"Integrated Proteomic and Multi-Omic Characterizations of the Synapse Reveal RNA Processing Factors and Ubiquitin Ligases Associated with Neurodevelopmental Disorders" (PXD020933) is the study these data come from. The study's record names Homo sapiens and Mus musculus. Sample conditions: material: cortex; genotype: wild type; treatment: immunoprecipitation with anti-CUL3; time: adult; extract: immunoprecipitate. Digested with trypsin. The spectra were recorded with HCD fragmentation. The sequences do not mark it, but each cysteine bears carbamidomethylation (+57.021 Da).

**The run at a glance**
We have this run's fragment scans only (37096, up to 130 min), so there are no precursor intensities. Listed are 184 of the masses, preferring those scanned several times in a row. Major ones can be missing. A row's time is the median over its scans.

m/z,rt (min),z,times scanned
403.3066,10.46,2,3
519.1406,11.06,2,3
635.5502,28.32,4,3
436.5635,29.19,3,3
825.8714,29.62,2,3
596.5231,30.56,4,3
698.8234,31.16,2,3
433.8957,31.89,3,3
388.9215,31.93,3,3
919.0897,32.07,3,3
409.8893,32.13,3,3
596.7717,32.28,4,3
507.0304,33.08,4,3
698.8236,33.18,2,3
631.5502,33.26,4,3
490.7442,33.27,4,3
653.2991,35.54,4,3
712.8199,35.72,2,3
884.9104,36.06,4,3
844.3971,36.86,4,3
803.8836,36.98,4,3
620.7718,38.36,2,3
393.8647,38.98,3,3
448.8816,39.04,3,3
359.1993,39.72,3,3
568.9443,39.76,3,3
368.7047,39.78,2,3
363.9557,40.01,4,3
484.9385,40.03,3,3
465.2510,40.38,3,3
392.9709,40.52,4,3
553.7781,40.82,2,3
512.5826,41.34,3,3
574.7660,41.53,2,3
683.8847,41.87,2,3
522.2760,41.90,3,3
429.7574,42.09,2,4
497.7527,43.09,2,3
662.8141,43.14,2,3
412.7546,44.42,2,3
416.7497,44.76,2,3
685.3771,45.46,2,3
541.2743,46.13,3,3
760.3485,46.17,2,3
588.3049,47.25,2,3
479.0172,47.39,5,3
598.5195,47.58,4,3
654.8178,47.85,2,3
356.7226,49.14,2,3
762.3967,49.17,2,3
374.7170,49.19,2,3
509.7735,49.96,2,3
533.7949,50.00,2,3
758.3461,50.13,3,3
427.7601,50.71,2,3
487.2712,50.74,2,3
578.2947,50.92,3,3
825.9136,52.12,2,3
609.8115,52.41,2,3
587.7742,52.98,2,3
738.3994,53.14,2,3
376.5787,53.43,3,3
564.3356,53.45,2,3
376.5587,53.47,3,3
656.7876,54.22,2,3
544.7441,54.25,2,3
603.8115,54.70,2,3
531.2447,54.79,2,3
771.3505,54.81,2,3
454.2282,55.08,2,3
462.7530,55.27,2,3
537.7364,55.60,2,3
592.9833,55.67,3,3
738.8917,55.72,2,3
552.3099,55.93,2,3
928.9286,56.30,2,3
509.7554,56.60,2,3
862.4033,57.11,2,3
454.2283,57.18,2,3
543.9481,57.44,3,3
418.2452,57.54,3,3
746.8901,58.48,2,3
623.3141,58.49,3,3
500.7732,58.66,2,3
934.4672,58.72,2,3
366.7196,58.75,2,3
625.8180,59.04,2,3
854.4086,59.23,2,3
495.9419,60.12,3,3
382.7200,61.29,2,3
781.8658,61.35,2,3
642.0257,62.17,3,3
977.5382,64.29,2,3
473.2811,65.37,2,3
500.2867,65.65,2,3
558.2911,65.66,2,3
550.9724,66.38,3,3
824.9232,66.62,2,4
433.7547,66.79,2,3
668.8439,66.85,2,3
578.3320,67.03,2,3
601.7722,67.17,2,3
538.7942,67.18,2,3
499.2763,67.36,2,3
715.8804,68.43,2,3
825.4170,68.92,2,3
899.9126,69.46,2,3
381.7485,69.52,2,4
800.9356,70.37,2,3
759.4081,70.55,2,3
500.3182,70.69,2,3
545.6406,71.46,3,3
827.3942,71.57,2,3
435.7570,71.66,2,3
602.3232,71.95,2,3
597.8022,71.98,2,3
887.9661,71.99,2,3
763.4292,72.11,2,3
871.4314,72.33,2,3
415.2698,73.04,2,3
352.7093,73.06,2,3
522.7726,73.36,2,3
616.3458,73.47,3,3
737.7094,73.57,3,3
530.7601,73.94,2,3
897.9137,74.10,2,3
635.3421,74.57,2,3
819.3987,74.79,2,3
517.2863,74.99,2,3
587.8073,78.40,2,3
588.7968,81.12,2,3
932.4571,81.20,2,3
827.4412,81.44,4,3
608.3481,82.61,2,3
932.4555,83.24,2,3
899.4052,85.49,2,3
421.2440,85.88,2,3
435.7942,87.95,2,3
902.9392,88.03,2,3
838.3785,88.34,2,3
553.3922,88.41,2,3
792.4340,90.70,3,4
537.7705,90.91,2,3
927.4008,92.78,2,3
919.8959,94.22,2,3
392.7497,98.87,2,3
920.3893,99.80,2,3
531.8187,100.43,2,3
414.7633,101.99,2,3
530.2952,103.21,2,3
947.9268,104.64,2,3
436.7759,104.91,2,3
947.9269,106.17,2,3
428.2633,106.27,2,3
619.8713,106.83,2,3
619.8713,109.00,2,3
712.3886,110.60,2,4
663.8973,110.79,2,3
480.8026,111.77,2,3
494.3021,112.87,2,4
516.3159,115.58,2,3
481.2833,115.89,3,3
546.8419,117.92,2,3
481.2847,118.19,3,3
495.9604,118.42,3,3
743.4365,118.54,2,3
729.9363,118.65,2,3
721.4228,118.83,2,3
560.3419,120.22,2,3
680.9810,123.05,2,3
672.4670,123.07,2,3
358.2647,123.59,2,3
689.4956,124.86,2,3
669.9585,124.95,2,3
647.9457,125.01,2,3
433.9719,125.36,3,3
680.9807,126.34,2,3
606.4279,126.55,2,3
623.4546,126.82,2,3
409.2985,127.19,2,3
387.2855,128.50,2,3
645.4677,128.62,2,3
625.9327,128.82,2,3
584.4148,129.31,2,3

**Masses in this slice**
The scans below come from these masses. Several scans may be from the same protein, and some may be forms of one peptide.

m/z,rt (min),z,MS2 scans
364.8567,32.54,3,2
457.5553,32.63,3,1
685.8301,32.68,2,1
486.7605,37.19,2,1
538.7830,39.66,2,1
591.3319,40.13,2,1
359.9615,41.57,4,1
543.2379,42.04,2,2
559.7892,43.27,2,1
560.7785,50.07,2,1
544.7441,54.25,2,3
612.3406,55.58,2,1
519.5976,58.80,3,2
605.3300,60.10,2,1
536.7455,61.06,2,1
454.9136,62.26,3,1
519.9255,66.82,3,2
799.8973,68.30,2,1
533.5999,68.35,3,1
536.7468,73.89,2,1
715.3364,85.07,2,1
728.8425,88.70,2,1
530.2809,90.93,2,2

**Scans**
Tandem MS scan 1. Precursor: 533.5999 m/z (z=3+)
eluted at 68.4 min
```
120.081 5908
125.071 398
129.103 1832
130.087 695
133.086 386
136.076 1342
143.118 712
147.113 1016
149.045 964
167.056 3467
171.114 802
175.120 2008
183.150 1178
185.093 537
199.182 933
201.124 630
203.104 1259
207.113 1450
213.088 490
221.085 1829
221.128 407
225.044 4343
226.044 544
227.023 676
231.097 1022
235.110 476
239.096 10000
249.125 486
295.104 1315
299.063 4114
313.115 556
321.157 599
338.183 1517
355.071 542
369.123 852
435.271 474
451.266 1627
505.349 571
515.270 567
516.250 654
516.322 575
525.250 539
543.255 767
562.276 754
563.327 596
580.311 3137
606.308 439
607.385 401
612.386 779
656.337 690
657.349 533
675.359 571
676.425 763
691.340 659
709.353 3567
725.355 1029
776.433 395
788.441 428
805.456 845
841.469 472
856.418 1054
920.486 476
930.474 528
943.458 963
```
Candidate: (ac)-KNNSGLSFEELYR - 0.60
Fragment annotation: immonium F (120.08), immonium Y (136.08), a1 (143.12), b1 (171.11), y1 (175.12), b4-NH3^2 (235.11), y2-NH3 (321.16), y2 (338.18), y3 (451.27), b5-H2O (525.25), b5 (543.26), y4 (580.31), b6 (656.34), y5-H2O (691.34), y5 (709.35), b7-H2O (725.36), y6 (856.42), y7 (943.46)

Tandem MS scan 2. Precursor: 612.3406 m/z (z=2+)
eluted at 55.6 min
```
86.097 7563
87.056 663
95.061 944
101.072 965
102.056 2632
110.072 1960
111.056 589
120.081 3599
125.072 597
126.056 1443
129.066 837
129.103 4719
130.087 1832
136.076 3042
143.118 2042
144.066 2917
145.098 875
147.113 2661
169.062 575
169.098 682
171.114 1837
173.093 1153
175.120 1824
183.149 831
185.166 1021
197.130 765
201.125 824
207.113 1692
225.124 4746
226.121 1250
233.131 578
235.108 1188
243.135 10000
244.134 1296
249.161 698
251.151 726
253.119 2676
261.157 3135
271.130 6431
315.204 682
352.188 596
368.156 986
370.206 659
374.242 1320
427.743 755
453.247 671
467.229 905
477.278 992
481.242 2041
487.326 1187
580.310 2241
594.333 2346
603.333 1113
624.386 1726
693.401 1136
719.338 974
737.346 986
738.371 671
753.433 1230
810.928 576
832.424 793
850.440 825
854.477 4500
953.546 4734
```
Candidate: (ac)-EVVTEHLINK - 0.50
Fragment annotation: immonium L/I (86.10), immonium N (87.06), immonium E (102.06), immonium H (110.07), y1-H2O (129.10), y1-NH3 (130.09), a1 (144.07), y1 (147.11), int(VT) (201.13), a2 (243.14), int(HL) (251.15), b2-H2O (253.12), y2 (261.16), b2 (271.13), b3-H2O (352.19), int(TEH) (368.16), y3 (374.24), y7^2 (427.74), int(VTEH) (467.23), y8^2 (477.28), int(TEHL) (481.24), y4 (487.33), prec-H2O^2 (603.33), y5 (624.39), b6-H2O (719.34), b6 (737.35), y6 (753.43), b7-H2O (832.42), b7 (850.44), y7 (854.48), y8 (953.55)

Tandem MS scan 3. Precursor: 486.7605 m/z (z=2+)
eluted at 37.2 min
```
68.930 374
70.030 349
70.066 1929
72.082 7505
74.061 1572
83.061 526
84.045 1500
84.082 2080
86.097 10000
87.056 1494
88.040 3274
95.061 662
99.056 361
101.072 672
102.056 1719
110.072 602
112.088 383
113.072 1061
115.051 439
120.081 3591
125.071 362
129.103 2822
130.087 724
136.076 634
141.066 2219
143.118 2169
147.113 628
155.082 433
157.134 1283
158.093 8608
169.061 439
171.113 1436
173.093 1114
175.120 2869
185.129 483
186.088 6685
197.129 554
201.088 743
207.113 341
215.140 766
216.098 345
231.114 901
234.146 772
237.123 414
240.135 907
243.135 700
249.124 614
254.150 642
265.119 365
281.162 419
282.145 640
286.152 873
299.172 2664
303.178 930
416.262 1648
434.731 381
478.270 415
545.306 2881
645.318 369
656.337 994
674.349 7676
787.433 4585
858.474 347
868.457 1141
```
Candidate: NAIQ(deam)EIQR - 0.99
Fragment annotation: immonium E-H2O (84.05), immonium L/I (86.10), a1 (87.06), immonium Q (101.07), immonium E (102.06), immonium R-NH3 (112.09), int(AI-CO) (157.13), a2 (158.09), b2-NH3 (169.06), y1 (175.12), int(AI) (185.13), b2 (186.09), int(IQ(deam)-CO) (215.14), int(IQ(deam)) (243.14), b3-H2O (281.16), b3-NH3 (282.15), y2-NH3 (286.15), b3 (299.17), y2 (303.18), y3 (416.26), y4 (545.31), y5-H2O (656.34), y5 (674.35), y6 (787.43), y7 (858.47)

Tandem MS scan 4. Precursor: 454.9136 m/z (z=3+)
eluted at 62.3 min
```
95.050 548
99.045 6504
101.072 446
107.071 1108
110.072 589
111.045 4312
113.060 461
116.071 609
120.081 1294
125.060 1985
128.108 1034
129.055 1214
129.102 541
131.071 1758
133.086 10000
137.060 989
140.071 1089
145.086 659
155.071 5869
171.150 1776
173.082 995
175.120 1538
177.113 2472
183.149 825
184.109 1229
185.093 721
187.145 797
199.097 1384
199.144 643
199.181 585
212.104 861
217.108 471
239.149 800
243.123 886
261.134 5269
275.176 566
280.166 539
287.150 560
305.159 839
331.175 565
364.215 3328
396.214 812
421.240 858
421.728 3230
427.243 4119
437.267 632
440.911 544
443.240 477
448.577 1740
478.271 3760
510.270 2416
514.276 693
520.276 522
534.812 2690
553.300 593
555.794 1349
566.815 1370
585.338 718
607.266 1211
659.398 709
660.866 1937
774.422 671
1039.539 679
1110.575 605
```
Candidate: QTLLDM(ox)IARER via the M+1 peak - 0.75
Fragment annotation: a1 (101.07), y1 (175.12), b2-H2O (212.10), y6-CH4SO^2 (364.22), y6^2 (396.21), y3-NH3 (443.24), prec-H2O^3 (448.58), y8-CH4SO^2 (478.27), y8^2 (510.27), y4-NH3 (514.28), y9-CH4SO^2 (534.81), b5-H2O (553.30), y9^2 (566.82)

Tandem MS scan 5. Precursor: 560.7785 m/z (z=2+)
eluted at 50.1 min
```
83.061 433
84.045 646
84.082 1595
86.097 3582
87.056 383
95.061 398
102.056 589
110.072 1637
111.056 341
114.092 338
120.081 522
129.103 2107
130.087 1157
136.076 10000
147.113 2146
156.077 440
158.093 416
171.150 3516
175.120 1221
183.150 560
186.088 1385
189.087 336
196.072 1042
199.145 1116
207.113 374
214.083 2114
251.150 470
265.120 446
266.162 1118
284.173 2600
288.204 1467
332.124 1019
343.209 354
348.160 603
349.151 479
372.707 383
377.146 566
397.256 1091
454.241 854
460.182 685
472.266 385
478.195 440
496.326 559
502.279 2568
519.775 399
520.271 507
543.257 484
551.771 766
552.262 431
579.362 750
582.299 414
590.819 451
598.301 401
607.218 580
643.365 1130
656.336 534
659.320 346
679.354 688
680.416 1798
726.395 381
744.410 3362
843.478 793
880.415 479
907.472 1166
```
Candidate: (fo)-NAYTM(ox)VLHK - 0.90
Fragment annotation: immonium K-NH3 (84.08), immonium L/I (86.10), immonium N (87.06), immonium H (110.07), y1-H2O (129.10), y1-NH3 (130.09), immonium Y (136.08), y1 (147.11), a2 (186.09), b2-H2O (196.07), b2 (214.08), int(LH) (251.15), int(YT) (265.12), y2-H2O (266.16), y2 (284.17), int(TM(ox)V) (348.16), a3 (349.15), y6^2 (372.71), b3 (377.15), y3 (397.26), y7^2 (454.24), b4-H2O (460.18), b4 (478.20), y4 (496.33), prec-H2O^2 (551.77), prec-NH3^2 (552.26), y5-CH4SO (579.36), b5-H2O (607.22), y5 (643.37), y6-H2O (726.40), y6 (744.41), y7-CH4SO (843.48), y7 (907.47)

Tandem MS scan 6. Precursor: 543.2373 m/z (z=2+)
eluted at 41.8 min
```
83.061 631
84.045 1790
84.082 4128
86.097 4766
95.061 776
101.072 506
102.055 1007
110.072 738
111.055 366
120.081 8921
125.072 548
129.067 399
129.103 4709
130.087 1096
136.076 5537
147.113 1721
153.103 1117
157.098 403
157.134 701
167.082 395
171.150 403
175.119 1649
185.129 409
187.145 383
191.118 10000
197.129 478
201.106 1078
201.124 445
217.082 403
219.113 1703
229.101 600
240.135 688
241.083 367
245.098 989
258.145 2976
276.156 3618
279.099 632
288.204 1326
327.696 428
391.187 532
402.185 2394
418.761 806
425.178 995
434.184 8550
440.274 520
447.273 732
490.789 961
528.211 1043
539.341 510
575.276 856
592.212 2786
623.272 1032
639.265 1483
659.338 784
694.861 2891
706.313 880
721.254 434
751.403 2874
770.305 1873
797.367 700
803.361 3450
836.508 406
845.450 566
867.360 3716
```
Candidate: AFPMTM(ox)DEK - 0.60; else AFPM(ox)TMDEK - 0.40
Fragment annotation (best match): immonium E-H2O (84.05), immonium K-NH3 (84.08), immonium E (102.06), immonium F (120.08), y1-H2O (129.10), y1-NH3 (130.09), y1 (147.11), a2 (191.12), int(PM-CO) (201.11), b2 (219.11), int(PM) (229.10), y2-H2O (258.15), y2 (276.16), y3 (391.19), y7-CH4SO^2 (402.19), y7-H2O^2 (425.18), y7^2 (434.18), int(PMTM(ox)D) (592.21), y5 (639.27), y6-CH4SO (706.31), int(PMTM(ox)DE) (721.25), y6 (770.31), y7-CH4SO (803.36), y7 (867.36)

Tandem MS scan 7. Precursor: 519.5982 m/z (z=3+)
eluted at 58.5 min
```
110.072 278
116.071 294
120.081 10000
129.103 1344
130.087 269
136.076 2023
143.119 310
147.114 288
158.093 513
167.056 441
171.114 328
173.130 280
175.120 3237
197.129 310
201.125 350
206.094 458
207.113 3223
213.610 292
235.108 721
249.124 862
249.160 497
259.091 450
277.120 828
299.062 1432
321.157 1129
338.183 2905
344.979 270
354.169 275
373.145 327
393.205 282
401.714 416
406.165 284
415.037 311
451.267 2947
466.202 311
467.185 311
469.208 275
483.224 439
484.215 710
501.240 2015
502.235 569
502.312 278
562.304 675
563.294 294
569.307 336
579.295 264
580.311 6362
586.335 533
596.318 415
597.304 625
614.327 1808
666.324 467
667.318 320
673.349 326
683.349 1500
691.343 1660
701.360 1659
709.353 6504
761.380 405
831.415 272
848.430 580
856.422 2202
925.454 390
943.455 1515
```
Candidate: KNNSGLSFEELYR - 0.99
Fragment annotation: immonium F (120.08), immonium Y (136.08), int(GL-CO) (143.12), y1-NH3 (158.09), int(GL) (171.11), int(LS-CO) (173.13), y1 (175.12), int(LS) (201.13), int(SF-CO) (207.11), b4-H2O^2 (213.61), int(SF) (235.11), int(FE-CO) (249.12), int(EE) (259.09), int(FE) (277.12), y2-NH3 (321.16), y2 (338.18), int(NNSG) (373.15), int(FEE) (406.17), y3 (451.27), b5-NH3 (484.22), b5 (501.24), y4-H2O (562.30), y4 (580.31), a6 (586.34), b6-H2O (596.32), b6-NH3 (597.30), b6 (614.33), b7-H2O (683.35), y5-H2O (691.34), b7 (701.36), y5 (709.35), b8 (848.43), y6 (856.42), y7 (943.46)

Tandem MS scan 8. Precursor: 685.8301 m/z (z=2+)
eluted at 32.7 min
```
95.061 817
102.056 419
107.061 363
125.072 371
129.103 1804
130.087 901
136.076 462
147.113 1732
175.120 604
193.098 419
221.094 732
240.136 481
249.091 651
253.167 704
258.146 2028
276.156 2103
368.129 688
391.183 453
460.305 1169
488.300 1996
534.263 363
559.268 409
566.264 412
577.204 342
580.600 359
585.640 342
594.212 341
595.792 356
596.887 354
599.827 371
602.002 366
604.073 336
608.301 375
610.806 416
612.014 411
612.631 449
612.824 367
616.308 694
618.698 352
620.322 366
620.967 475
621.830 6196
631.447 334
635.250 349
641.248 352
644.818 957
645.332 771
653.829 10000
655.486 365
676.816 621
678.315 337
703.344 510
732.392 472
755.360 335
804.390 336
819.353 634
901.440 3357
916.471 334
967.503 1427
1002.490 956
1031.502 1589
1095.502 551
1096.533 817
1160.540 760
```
Candidate: IRAFPM(ox)TM(ox)DEK - 0.99
Fragment annotation: immonium E (102.06), y1-H2O (129.10), y1-NH3 (130.09), y1 (147.11), b2-NH3 (253.17), y2-H2O (258.15), y2 (276.16), y3 (391.18), a4 (460.31), b4 (488.30), prec-CH4SO^2 (653.83), prec-H2O^2 (676.82), b6 (732.39), y7-CH4SO (819.35), b8-CH4SO (916.47), b9-CH4SO (1031.50), b9 (1095.50), b10-CH4SO (1160.54)

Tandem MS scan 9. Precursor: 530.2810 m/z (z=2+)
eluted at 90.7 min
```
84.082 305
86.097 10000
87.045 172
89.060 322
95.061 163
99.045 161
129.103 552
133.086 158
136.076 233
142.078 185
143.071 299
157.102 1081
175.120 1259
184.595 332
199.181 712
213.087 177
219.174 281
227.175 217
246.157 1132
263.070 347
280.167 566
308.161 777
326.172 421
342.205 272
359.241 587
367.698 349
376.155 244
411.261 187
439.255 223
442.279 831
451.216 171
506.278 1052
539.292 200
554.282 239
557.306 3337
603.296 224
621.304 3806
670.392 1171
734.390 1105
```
Candidate: (pyro)-QTLLDM(ox)IAR - 0.99
Fragment annotation: immonium L/I (86.10), y1 (175.12), int(LL-CO) (199.18), b2 (213.09), int(LL) (227.18), y2 (246.16), int(DM(ox)) (263.07), b3-H2O (308.16), b3 (326.17), int(LLD) (342.21), y3 (359.24), y6^2 (367.70), int(LDM(ox)) (376.16), a4 (411.26), b4 (439.26), y4-CH4SO (442.28), y4 (506.28), b5 (554.28), y5-CH4SO (557.31), y5-H2O (603.30), y5 (621.30), y6-CH4SO (670.39), y6 (734.39)

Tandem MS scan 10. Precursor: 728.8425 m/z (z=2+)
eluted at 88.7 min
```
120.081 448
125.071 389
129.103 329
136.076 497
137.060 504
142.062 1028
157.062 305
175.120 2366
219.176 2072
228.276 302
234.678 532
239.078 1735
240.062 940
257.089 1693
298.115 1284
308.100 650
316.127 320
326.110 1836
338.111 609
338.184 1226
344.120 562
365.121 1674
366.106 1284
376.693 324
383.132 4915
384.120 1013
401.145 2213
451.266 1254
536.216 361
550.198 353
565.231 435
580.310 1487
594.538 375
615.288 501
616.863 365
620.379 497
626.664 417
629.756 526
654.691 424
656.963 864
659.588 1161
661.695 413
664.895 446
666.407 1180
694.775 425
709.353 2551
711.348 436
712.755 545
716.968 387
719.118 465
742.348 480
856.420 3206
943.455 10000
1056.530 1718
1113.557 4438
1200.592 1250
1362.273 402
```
Compared with scan 7, the neutral mass is about 100.10 Da lighter. Recurring here: that scan's y1, y2, y3, y4, y5, y6 and y7. Moved by the same mass: scan 7's b5 to 401.15 (b4 here).
Candidate: (fo)-NNSGLSFEELYR - 0.90
Fragment annotation: immonium F (120.08), immonium Y (136.08), y1 (175.12), b2-H2O (239.08), b2-NH3 (240.06), b2 (257.09), a3 (316.13), b3-H2O (326.11), y2 (338.18), b3 (344.12), b4-H2O (383.13), b4-NH3 (384.12), b4 (401.15), y3 (451.27), y4 (580.31), y5 (709.35), y6 (856.42), y7 (943.46), y8 (1056.53), y9 (1113.56), y10 (1200.59)

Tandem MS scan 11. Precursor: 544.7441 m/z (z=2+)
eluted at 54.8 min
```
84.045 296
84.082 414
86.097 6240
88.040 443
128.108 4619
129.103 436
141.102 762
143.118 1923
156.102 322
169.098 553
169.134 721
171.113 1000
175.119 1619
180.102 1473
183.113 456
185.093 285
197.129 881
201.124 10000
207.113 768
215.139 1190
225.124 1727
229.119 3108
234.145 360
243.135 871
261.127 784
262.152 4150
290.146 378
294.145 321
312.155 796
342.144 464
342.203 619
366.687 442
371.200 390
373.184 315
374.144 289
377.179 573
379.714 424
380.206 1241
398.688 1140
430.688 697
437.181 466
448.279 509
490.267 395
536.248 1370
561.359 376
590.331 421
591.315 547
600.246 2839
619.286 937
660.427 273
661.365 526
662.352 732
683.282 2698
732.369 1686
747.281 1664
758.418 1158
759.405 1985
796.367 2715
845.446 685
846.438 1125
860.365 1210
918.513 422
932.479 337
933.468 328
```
Candidate: DILM(ox)YM(ox)DR - 0.99
Fragment annotation: immonium L/I (86.10), a1 (88.04), y1 (175.12), a2 (201.12), b2 (229.12), y2 (290.15), y5-CH4SO^2 (342.14), b3 (342.20), y3-CH4SO (373.18), y5^2 (374.14), y6-CH4SO^2 (398.69), y6^2 (430.69), y3 (437.18), y4-CH4SO (536.25), y4 (600.25), y5-CH4SO (683.28), y5 (747.28), y6-CH4SO (796.37), y6 (860.37)

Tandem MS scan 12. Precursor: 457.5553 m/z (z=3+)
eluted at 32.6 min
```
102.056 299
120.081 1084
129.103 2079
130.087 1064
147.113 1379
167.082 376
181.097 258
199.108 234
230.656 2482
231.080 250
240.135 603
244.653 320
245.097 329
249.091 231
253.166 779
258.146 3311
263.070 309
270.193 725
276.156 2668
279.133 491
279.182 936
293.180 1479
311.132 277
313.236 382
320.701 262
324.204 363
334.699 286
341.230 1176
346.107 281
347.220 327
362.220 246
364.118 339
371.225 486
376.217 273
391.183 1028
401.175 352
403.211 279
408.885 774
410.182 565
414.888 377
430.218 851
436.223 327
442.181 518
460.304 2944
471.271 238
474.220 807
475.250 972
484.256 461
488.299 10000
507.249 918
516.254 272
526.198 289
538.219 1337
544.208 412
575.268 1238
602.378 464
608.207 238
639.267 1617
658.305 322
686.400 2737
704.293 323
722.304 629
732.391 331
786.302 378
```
The same neutral mass as scan 8, at another charge and at about the same time. Shared peaks include that scan's b4, b6, y1, y2 and y3.
Candidate: IRAFPM(ox)TM(ox)DEK - 0.99
Fragment annotation: immonium E (102.06), immonium F (120.08), y1-H2O (129.10), y1-NH3 (130.09), y1 (147.11), int(M(ox)T-H2O) (231.08), b4^2 (244.65), int(PM(ox)) (245.10), int(M(ox)T) (249.09), b2-NH3 (253.17), y2-H2O (258.15), int(M(ox)D) (263.07), b2 (270.19), y2 (276.16), b5^2 (293.18), y5-H2O^2 (311.13), a3 (313.24), b3-NH3 (324.20), b3 (341.23), int(TM(ox)D-H2O) (346.11), int(TM(ox)D) (364.12), y3 (391.18), y7-CH4SO^2 (410.18), prec-CH4SO^3 (436.22), y7^2 (442.18), a4 (460.30), b4-NH3 (471.27), y4-CH4SO (474.22), b4 (488.30), y4 (538.22), y5-CH4SO (575.27), int(PM(ox)TM(ox)D) (608.21), y5 (639.27), y6-CH4SO (722.30), b6 (732.39), y6 (786.30)

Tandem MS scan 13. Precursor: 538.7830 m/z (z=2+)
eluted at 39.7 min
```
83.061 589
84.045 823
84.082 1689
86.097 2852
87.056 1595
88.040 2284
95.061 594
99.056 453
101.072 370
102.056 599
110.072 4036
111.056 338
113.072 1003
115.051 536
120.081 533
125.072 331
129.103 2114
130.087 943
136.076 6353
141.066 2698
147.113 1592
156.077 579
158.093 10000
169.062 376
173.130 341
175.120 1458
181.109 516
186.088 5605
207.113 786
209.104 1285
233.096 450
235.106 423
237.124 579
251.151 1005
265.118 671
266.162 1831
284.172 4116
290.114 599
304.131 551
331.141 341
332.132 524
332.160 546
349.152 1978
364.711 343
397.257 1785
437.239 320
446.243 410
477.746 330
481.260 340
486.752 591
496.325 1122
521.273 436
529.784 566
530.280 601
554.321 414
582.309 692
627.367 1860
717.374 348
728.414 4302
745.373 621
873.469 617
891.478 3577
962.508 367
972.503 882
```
Compared with scan 5, this peptide measures about 43.99 Da lighter. Recurring here: scan 5's y1, y2, y3 and y4.
Candidate: NAYTMVLHK - 0.99
Fragment annotation: immonium K-NH3 (84.08), immonium L/I (86.10), a1 (87.06), immonium H (110.07), y1-H2O (129.10), y1-NH3 (130.09), immonium Y (136.08), y1 (147.11), a2 (158.09), b2-NH3 (169.06), b2 (186.09), int(AY-CO) (207.11), int(TM) (233.10), int(AY) (235.11), int(YT-CO) (237.12), int(LH) (251.15), int(YT) (265.12), y2-H2O (266.16), y2 (284.17), b3-H2O (331.14), b3 (349.15), y6^2 (364.71), y3 (397.26), y7-H2O^2 (437.24), y7^2 (446.24), int(MVLH) (481.26), y4 (496.33), y5 (627.37), y6 (728.41), y7-H2O (873.47), y7 (891.48), y8 (962.51)

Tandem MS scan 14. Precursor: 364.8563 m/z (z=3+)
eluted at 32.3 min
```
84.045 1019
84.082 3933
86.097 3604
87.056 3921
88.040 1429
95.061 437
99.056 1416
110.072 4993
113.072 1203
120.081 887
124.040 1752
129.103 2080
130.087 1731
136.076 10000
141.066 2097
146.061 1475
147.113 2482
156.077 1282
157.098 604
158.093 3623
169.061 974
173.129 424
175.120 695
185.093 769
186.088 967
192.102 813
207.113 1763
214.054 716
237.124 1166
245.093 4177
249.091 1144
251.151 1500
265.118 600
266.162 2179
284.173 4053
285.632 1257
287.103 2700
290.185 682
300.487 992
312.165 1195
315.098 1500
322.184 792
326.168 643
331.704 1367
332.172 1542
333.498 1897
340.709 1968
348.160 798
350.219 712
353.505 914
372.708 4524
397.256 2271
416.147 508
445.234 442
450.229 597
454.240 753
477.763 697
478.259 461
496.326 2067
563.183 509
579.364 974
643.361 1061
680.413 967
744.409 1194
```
Relative to scan 13, the neutral mass is about 16.00 Da heavier. Recurring here: scan 13's b2, y1, y2, y3 and y4. Shifted by that mass, divided by the ion's charge: scan 13's y5 to 643.36, y6 to 744.41, y6^2 to 372.71, y7^2 to 454.24.
Candidate: NAYTM(ox)VLHK - 0.99
Fragment annotation: immonium K-NH3 (84.08), immonium L/I (86.10), a1 (87.06), immonium H (110.07), y1-H2O (129.10), y1-NH3 (130.09), immonium Y (136.08), y1 (147.11), a2 (158.09), b2-NH3 (169.06), b2 (186.09), int(YT-CO) (237.12), int(TM(ox)) (249.09), int(LH) (251.15), int(YT) (265.12), y2-H2O (266.16), y2 (284.17), y5-CH4SO^2 (290.19), y5^2 (322.18), y6-CH4SO^2 (340.71), int(TM(ox)V) (348.16), int(VLH) (350.22), y6^2 (372.71), y3 (397.26), y7-H2O^2 (445.23), y7^2 (454.24), y4 (496.33), y5-CH4SO (579.36), y5 (643.36), y6-CH4SO (680.41), y6 (744.41)

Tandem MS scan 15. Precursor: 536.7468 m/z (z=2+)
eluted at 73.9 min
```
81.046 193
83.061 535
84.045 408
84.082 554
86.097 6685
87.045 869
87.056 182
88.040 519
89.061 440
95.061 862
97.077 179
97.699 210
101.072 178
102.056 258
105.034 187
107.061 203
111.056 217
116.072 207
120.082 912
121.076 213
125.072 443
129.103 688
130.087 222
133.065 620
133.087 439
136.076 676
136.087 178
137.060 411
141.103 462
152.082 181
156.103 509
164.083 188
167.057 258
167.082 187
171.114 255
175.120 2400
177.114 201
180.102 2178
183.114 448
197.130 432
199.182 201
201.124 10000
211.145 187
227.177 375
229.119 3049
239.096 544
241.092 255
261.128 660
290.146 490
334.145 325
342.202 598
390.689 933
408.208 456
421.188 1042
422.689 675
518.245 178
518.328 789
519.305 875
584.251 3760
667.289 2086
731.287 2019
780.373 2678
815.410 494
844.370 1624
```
Compared with scan 11, this peptide measures about 15.99 Da lighter. Shared peaks include that scan's b2, b3, y1 and y2. Shifted by that mass, divided by the ion's charge: that scan's y3 to 421.19, y4 to 584.25, y5 to 731.29, y6 to 844.37, y6^2 to 422.69.
Candidate: DILM(ox)YMDR - 0.99
Fragment annotation: immonium L/I (86.10), a1 (88.04), immonium Y (136.08), y1 (175.12), int(IL-CO) (199.18), a2 (201.12), int(IL) (227.18), b2 (229.12), int(LM(ox)) (261.13), y2 (290.15), b3 (342.20), y6-CH4SO^2 (390.69), y3 (421.19), y6^2 (422.69), y4 (584.25), y5-CH4SO (667.29), y5 (731.29), y6-CH4SO (780.37), y6 (844.37)

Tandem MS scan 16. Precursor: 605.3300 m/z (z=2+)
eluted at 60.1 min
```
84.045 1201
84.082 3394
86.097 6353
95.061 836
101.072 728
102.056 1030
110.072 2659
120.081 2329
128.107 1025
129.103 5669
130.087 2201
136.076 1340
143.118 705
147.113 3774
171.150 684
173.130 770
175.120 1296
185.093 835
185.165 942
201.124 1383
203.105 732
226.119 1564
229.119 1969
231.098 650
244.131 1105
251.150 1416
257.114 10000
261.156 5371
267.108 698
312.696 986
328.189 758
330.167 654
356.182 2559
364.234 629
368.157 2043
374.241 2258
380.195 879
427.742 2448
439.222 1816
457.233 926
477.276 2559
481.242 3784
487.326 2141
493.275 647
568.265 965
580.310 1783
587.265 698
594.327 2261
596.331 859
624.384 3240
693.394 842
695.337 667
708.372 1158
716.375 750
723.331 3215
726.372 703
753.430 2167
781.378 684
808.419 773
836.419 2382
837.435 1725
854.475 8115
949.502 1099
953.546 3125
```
Candidate: (fo)-EVVTEHLINK - 0.90
Fragment annotation: immonium E-H2O (84.05), immonium K-NH3 (84.08), immonium L/I (86.10), immonium E (102.06), immonium H (110.07), y1-H2O (129.10), y1-NH3 (130.09), y1 (147.11), int(VT-CO) (173.13), int(VT) (201.12), int(TE-CO) (203.11), a2 (229.12), int(TE) (231.10), y2-NH3 (244.13), int(HL) (251.15), b2 (257.11), y2 (261.16), int(EH) (267.11), y5^2 (312.70), a3 (328.19), int(VTE) (330.17), b3 (356.18), int(HLI) (364.23), int(TEH) (368.16), y3 (374.24), int(EHL) (380.20), y7^2 (427.74), b4-H2O (439.22), b4 (457.23), y8^2 (477.28), int(TEHL) (481.24), y4 (487.33), int(EHLI) (493.28), b5-H2O (568.27), y5 (624.38), a6 (695.34), b6 (723.33), y6 (753.43), a7 (808.42), b7 (836.42), y7 (854.48), b8 (949.50), y8 (953.55)

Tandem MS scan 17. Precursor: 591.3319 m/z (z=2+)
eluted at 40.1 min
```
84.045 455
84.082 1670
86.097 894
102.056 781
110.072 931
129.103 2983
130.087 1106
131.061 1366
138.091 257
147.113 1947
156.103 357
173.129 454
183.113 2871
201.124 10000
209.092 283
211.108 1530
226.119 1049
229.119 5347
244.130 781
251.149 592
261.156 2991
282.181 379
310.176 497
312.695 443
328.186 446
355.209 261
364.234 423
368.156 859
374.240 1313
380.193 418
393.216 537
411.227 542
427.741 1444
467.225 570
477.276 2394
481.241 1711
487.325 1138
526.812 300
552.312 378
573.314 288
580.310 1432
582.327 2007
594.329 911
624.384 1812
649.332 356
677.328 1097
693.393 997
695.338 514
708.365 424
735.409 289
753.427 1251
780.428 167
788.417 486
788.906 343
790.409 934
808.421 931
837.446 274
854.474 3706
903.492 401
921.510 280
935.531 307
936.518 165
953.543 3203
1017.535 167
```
Relative to scan 16, this peptide measures about 28.00 Da lighter. The peaks in common include scan 16's y4, y5, y5^2, y6, y7, y7^2, y8 and y8^2. Shifted by that mass: that scan's b2 to 229.12, b3 to 328.19, b6 to 695.34, b7 to 808.42, b8 to 921.51.
Candidate: EVVTEHLINK - 0.99
Fragment annotation: immonium E-H2O (84.05), immonium K-NH3 (84.08), immonium L/I (86.10), a1 (102.06), immonium H (110.07), y1-H2O (129.10), y1-NH3 (130.09), y1 (147.11), a2 (201.12), b2-H2O (211.11), b2 (229.12), y2-NH3 (244.13), int(HL) (251.15), y2 (261.16), b3-H2O (310.18), y5^2 (312.70), b3 (328.19), int(HLI) (364.23), int(TEH) (368.16), y3 (374.24), int(EHL) (380.19), b4-H2O (411.23), y7^2 (427.74), int(VTEH) (467.23), y8^2 (477.28), int(TEHL) (481.24), y4 (487.33), y9^2 (526.81), prec-H2O^2 (582.33), y5 (624.38), b6-H2O (677.33), b6 (695.34), y6-H2O (735.41), y6 (753.43), a7 (780.43), b7-H2O (790.41), b7 (808.42), y7-NH3 (837.45), y7 (854.47), b8-H2O (903.49), b8 (921.51), y8-H2O (935.53), y8-NH3 (936.52), y8 (953.54), b9-H2O (1017.54)

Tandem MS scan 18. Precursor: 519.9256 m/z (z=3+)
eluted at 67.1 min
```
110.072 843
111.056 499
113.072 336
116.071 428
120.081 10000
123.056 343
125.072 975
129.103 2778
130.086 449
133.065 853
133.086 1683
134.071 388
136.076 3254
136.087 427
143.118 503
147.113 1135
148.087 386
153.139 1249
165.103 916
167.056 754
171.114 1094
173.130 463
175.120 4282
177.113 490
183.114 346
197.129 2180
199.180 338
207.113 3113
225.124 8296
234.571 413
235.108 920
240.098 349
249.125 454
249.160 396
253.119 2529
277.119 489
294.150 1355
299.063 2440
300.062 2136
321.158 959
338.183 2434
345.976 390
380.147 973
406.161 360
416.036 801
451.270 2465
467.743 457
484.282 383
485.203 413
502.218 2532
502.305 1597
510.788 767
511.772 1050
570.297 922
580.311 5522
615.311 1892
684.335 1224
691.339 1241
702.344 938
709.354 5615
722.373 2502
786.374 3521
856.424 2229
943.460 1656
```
Compared with scan 7, this peptide measures about 0.98 Da heavier. Recurring here: scan 7's y1, y2, y3, y4, y5, y6 and y7. Shifted by that mass: scan 7's b6 to 615.31, b7 to 702.34.
Candidate: KN(deam)NSGLSFEELYR - 0.60; else KNN(deam)SGLSFEELYR - 0.35
Fragment annotation (best match): immonium F (120.08), immonium Y (136.08), int(GL-CO) (143.12), int(GL) (171.11), y1 (175.12), int(SF-CO) (207.11), int(SF) (235.11), int(FE-CO) (249.13), int(FE) (277.12), y2-NH3 (321.16), y2 (338.18), int(FEE) (406.16), y3 (451.27), b5-NH3 (485.20), y4 (580.31), b6 (615.31), b7-H2O (684.34), y5-H2O (691.34), b7 (702.34), y5 (709.35), y6 (856.42), y7 (943.46)

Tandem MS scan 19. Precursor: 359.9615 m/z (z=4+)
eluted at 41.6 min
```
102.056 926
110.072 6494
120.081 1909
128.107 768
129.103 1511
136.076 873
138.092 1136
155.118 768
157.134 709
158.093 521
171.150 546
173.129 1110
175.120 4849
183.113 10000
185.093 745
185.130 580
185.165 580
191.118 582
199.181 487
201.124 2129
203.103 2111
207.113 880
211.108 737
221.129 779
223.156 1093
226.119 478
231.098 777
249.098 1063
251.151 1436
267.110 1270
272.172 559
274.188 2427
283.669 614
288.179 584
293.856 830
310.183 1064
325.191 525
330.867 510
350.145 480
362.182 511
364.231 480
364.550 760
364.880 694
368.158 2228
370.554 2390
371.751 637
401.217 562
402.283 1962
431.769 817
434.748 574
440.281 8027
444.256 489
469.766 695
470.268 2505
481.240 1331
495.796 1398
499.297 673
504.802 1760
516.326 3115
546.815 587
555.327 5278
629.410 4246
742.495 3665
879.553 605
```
Against scan 17, this peptide measures about 255.17 Da heavier. Shifted by that mass: that scan's y1 to 402.28 (y3 here), y2 to 516.33 (y4 here), y3 to 629.41 (y5 here), y4 to 742.50 (y6 here), y5 to 879.55 (y7 here).
Candidate: EVVTEHLINKVR - 0.99
Fragment annotation: a1 (102.06), immonium H (110.07), y1-NH3 (158.09), y1 (175.12), a2 (201.12), int(TE-CO) (203.10), b2-H2O (211.11), int(HL-CO) (223.16), int(TE) (231.10), int(EH-H2O) (249.10), int(HL) (251.15), int(EH) (267.11), y2 (274.19), y7^3 (293.86), int(TEH-H2O) (350.15), int(TEH) (368.16), y9^3 (370.55), y6^2 (371.75), y3 (402.28), y7-NH3^2 (431.77), y7^2 (440.28), int(TEHL) (481.24), y8-H2O^2 (495.80), y4-NH3 (499.30), y8^2 (504.80), y4 (516.33), y9-NH3^2 (546.82), y9^2 (555.33), y5 (629.41), y6 (742.50), y7 (879.55)

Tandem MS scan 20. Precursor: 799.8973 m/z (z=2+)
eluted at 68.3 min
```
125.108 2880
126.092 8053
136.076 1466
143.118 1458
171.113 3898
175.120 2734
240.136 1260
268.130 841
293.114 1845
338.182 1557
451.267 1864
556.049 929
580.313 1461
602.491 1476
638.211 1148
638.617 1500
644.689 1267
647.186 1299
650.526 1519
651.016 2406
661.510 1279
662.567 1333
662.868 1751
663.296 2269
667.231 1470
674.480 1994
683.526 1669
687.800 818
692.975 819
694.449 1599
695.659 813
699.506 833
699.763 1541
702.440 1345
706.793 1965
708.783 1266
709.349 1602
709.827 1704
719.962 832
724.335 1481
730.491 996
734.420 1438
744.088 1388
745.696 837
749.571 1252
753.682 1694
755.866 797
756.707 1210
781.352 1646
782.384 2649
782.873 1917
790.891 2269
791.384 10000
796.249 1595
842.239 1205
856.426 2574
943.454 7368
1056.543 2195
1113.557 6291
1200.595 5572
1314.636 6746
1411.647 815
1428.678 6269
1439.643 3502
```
Compared with scan 7, this peptide measures about 42.01 Da heavier. Recurring here: that scan's y1, y2, y3, y4, y5, y6 and y7.
Candidate: (ac)-KNNSGLSFEELYR - 0.90
Fragment annotation: immonium Y (136.08), a1 (143.12), b1 (171.11), y1 (175.12), b2-NH3 (268.13), y2 (338.18), y3 (451.27), y4 (580.31), y5 (709.35), prec-H2O^2 (790.89), prec-NH3^2 (791.38), y6 (856.43), y7 (943.45), y8 (1056.54), y9 (1113.56), y10 (1200.60), y11 (1314.64), y12-NH3 (1411.65), y12 (1428.68)

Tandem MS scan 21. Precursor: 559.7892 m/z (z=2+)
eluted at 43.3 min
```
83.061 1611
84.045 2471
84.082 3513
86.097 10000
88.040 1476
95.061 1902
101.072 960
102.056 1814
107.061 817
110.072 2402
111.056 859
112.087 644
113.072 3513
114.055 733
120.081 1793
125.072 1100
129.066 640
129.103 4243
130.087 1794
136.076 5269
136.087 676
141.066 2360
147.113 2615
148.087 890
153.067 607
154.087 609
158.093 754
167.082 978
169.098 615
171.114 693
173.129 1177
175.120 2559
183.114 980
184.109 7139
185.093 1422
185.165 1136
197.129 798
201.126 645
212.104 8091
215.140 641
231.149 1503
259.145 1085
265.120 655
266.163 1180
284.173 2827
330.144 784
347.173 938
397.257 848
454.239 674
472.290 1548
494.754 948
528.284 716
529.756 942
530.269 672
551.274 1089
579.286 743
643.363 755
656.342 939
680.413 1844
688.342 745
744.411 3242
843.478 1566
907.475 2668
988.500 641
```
Relative to scan 14, the neutral mass is about 26.02 Da heavier. The peaks in common include scan 14's y1, y2, y3, y5, y6 and y7^2. Shifted by that mass: scan 14's b2 to 212.10.
Candidate: (+26)-NAYTM(ox)VLHK - 0.85
Fragment annotation: immonium K-NH3 (84.08), immonium L/I (86.10), immonium H (110.07), a1 (113.07), y1-H2O (129.10), y1-NH3 (130.09), immonium Y (136.08), b1 (141.07), y1 (147.11), a2 (184.11), b2 (212.10), int(YT) (265.12), y2-H2O (266.16), y2 (284.17), a3 (347.17), y3 (397.26), y7^2 (454.24), prec-NH3^2 (551.27), y5 (643.36), y6-CH4SO (680.41), y6 (744.41), y7-CH4SO (843.48), y7 (907.48)

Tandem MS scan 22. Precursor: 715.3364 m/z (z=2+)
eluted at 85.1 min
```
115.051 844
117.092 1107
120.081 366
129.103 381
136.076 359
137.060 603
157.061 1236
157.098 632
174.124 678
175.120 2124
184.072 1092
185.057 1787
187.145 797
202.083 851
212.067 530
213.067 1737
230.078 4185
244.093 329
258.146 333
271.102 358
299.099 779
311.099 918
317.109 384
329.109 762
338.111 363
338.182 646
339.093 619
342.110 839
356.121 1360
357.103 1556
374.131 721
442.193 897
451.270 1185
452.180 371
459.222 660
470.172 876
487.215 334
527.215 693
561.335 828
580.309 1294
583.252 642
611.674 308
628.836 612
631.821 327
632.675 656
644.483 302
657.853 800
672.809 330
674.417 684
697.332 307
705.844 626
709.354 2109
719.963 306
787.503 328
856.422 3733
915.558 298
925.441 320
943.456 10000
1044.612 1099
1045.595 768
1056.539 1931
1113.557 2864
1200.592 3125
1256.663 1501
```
Against scan 10, the neutral mass is about 27.01 Da lighter. The peaks in common include scan 10's y3, y4, y5, y6, y7, y8, y9 and y10. Moved by the same mass: that scan's b2 to 230.08, b3 to 317.11, b4 to 374.13.
Candidate: NN(deam)SGLSFEELYR - 0.70; else N(deam)NSGLSFEELYR - 0.30
Fragment annotation (best match): immonium F (120.08), immonium Y (136.08), y1 (175.12), a2 (202.08), b2-H2O (212.07), b2 (230.08), int(SGL) (258.15), b3-H2O (299.10), b3 (317.11), y2 (338.18), b4-H2O (356.12), b4-NH3 (357.10), b4 (374.13), y3 (451.27), a5 (459.22), b5 (487.22), y4 (580.31), y5 (709.35), y6 (856.42), y7-H2O (925.44), y7 (943.46), y8 (1056.54), y9 (1113.56), y10 (1200.59)

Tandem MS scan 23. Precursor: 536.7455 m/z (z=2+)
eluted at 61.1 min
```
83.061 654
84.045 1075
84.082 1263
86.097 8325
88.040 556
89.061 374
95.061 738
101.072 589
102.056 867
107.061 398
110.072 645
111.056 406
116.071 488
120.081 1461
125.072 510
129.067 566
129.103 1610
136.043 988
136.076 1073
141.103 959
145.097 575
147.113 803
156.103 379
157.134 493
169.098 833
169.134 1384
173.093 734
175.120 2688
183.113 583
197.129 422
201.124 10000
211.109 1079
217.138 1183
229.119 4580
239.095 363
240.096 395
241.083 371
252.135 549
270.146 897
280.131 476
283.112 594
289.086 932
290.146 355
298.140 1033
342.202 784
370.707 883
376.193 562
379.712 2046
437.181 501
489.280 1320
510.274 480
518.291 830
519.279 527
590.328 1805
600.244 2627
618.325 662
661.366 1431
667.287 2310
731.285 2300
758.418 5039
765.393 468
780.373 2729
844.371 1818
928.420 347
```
Same precursor as scan 15, but 13 min earlier. A modification may sit on another residue here, which would move the fragments between the two sites. Shared peaks include scan 15's b2, b3, y1, y2, y5 and y6.
Candidate: DILMYM(ox)DR - 0.99
Fragment annotation: immonium L/I (86.10), a1 (88.04), immonium Y (136.08), y1 (175.12), a2 (201.12), b2-H2O (211.11), b2 (229.12), y2 (290.15), b3 (342.20), y3 (437.18), y4 (600.24), y5-CH4SO (667.29), y5 (731.29), y6-CH4SO (780.37), y6 (844.37)

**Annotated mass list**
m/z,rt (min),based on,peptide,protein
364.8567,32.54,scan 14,NAYTM(ox)VLHK,Cul3
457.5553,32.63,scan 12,IRAFPM(ox)TM(ox)DEK,Cul3
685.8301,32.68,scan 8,IRAFPM(ox)TM(ox)DEK,Cul3
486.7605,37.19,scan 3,NAIQ(deam)EIQR,Cul3
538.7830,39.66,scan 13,NAYTMVLHK,Cul3
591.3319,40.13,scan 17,EVVTEHLINK,Cul3
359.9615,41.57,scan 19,EVVTEHLINKVR,Cul3
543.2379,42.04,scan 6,AFPMTM(ox)DEK (site uncertain),Cul3
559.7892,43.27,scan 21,(+26)-NAYTM(ox)VLHK,Cul3
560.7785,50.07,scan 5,(fo)-NAYTM(ox)VLHK,Cul3
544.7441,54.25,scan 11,DILM(ox)YM(ox)DR,Cul3
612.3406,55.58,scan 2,(ac)-EVVTEHLINK (only a guess),"Cul3, if the peptide is right"
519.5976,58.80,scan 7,KNNSGLSFEELYR,Cul3
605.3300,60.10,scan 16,(fo)-EVVTEHLINK,Cul3
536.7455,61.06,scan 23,DILMYM(ox)DR,Cul3
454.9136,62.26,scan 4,QTLLDM(ox)IARER via the M+1 peak (uncertain),"Cul3, if the peptide is right"
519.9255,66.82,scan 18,KN(deam)NSGLSFEELYR (site uncertain),Cul3
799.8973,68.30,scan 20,(ac)-KNNSGLSFEELYR,Cul3
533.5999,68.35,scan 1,(ac)-KNNSGLSFEELYR (uncertain),"Cul3, if the peptide is right"
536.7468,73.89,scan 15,DILM(ox)YMDR,Cul3
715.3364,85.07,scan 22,NN(deam)SGLSFEELYR (site uncertain),Cul3
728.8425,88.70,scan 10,(fo)-NNSGLSFEELYR,Cul3
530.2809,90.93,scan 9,(pyro)-QTLLDM(ox)IAR,Cul3

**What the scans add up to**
- Scans 3, 5, 6, 7, 8, 9, 10, 11, 12, 13, 14, 15, 16, 17, 18, 19, 20, 21, 22 and 23: 10 peptides of Cullin-3 (Cul3, Q9JLV5). These scans cover residues 18-28, 39-68, 79-90, 121-128 and 163-171 of its 768 residues. Scans 1, 2 and 4 may belong here too.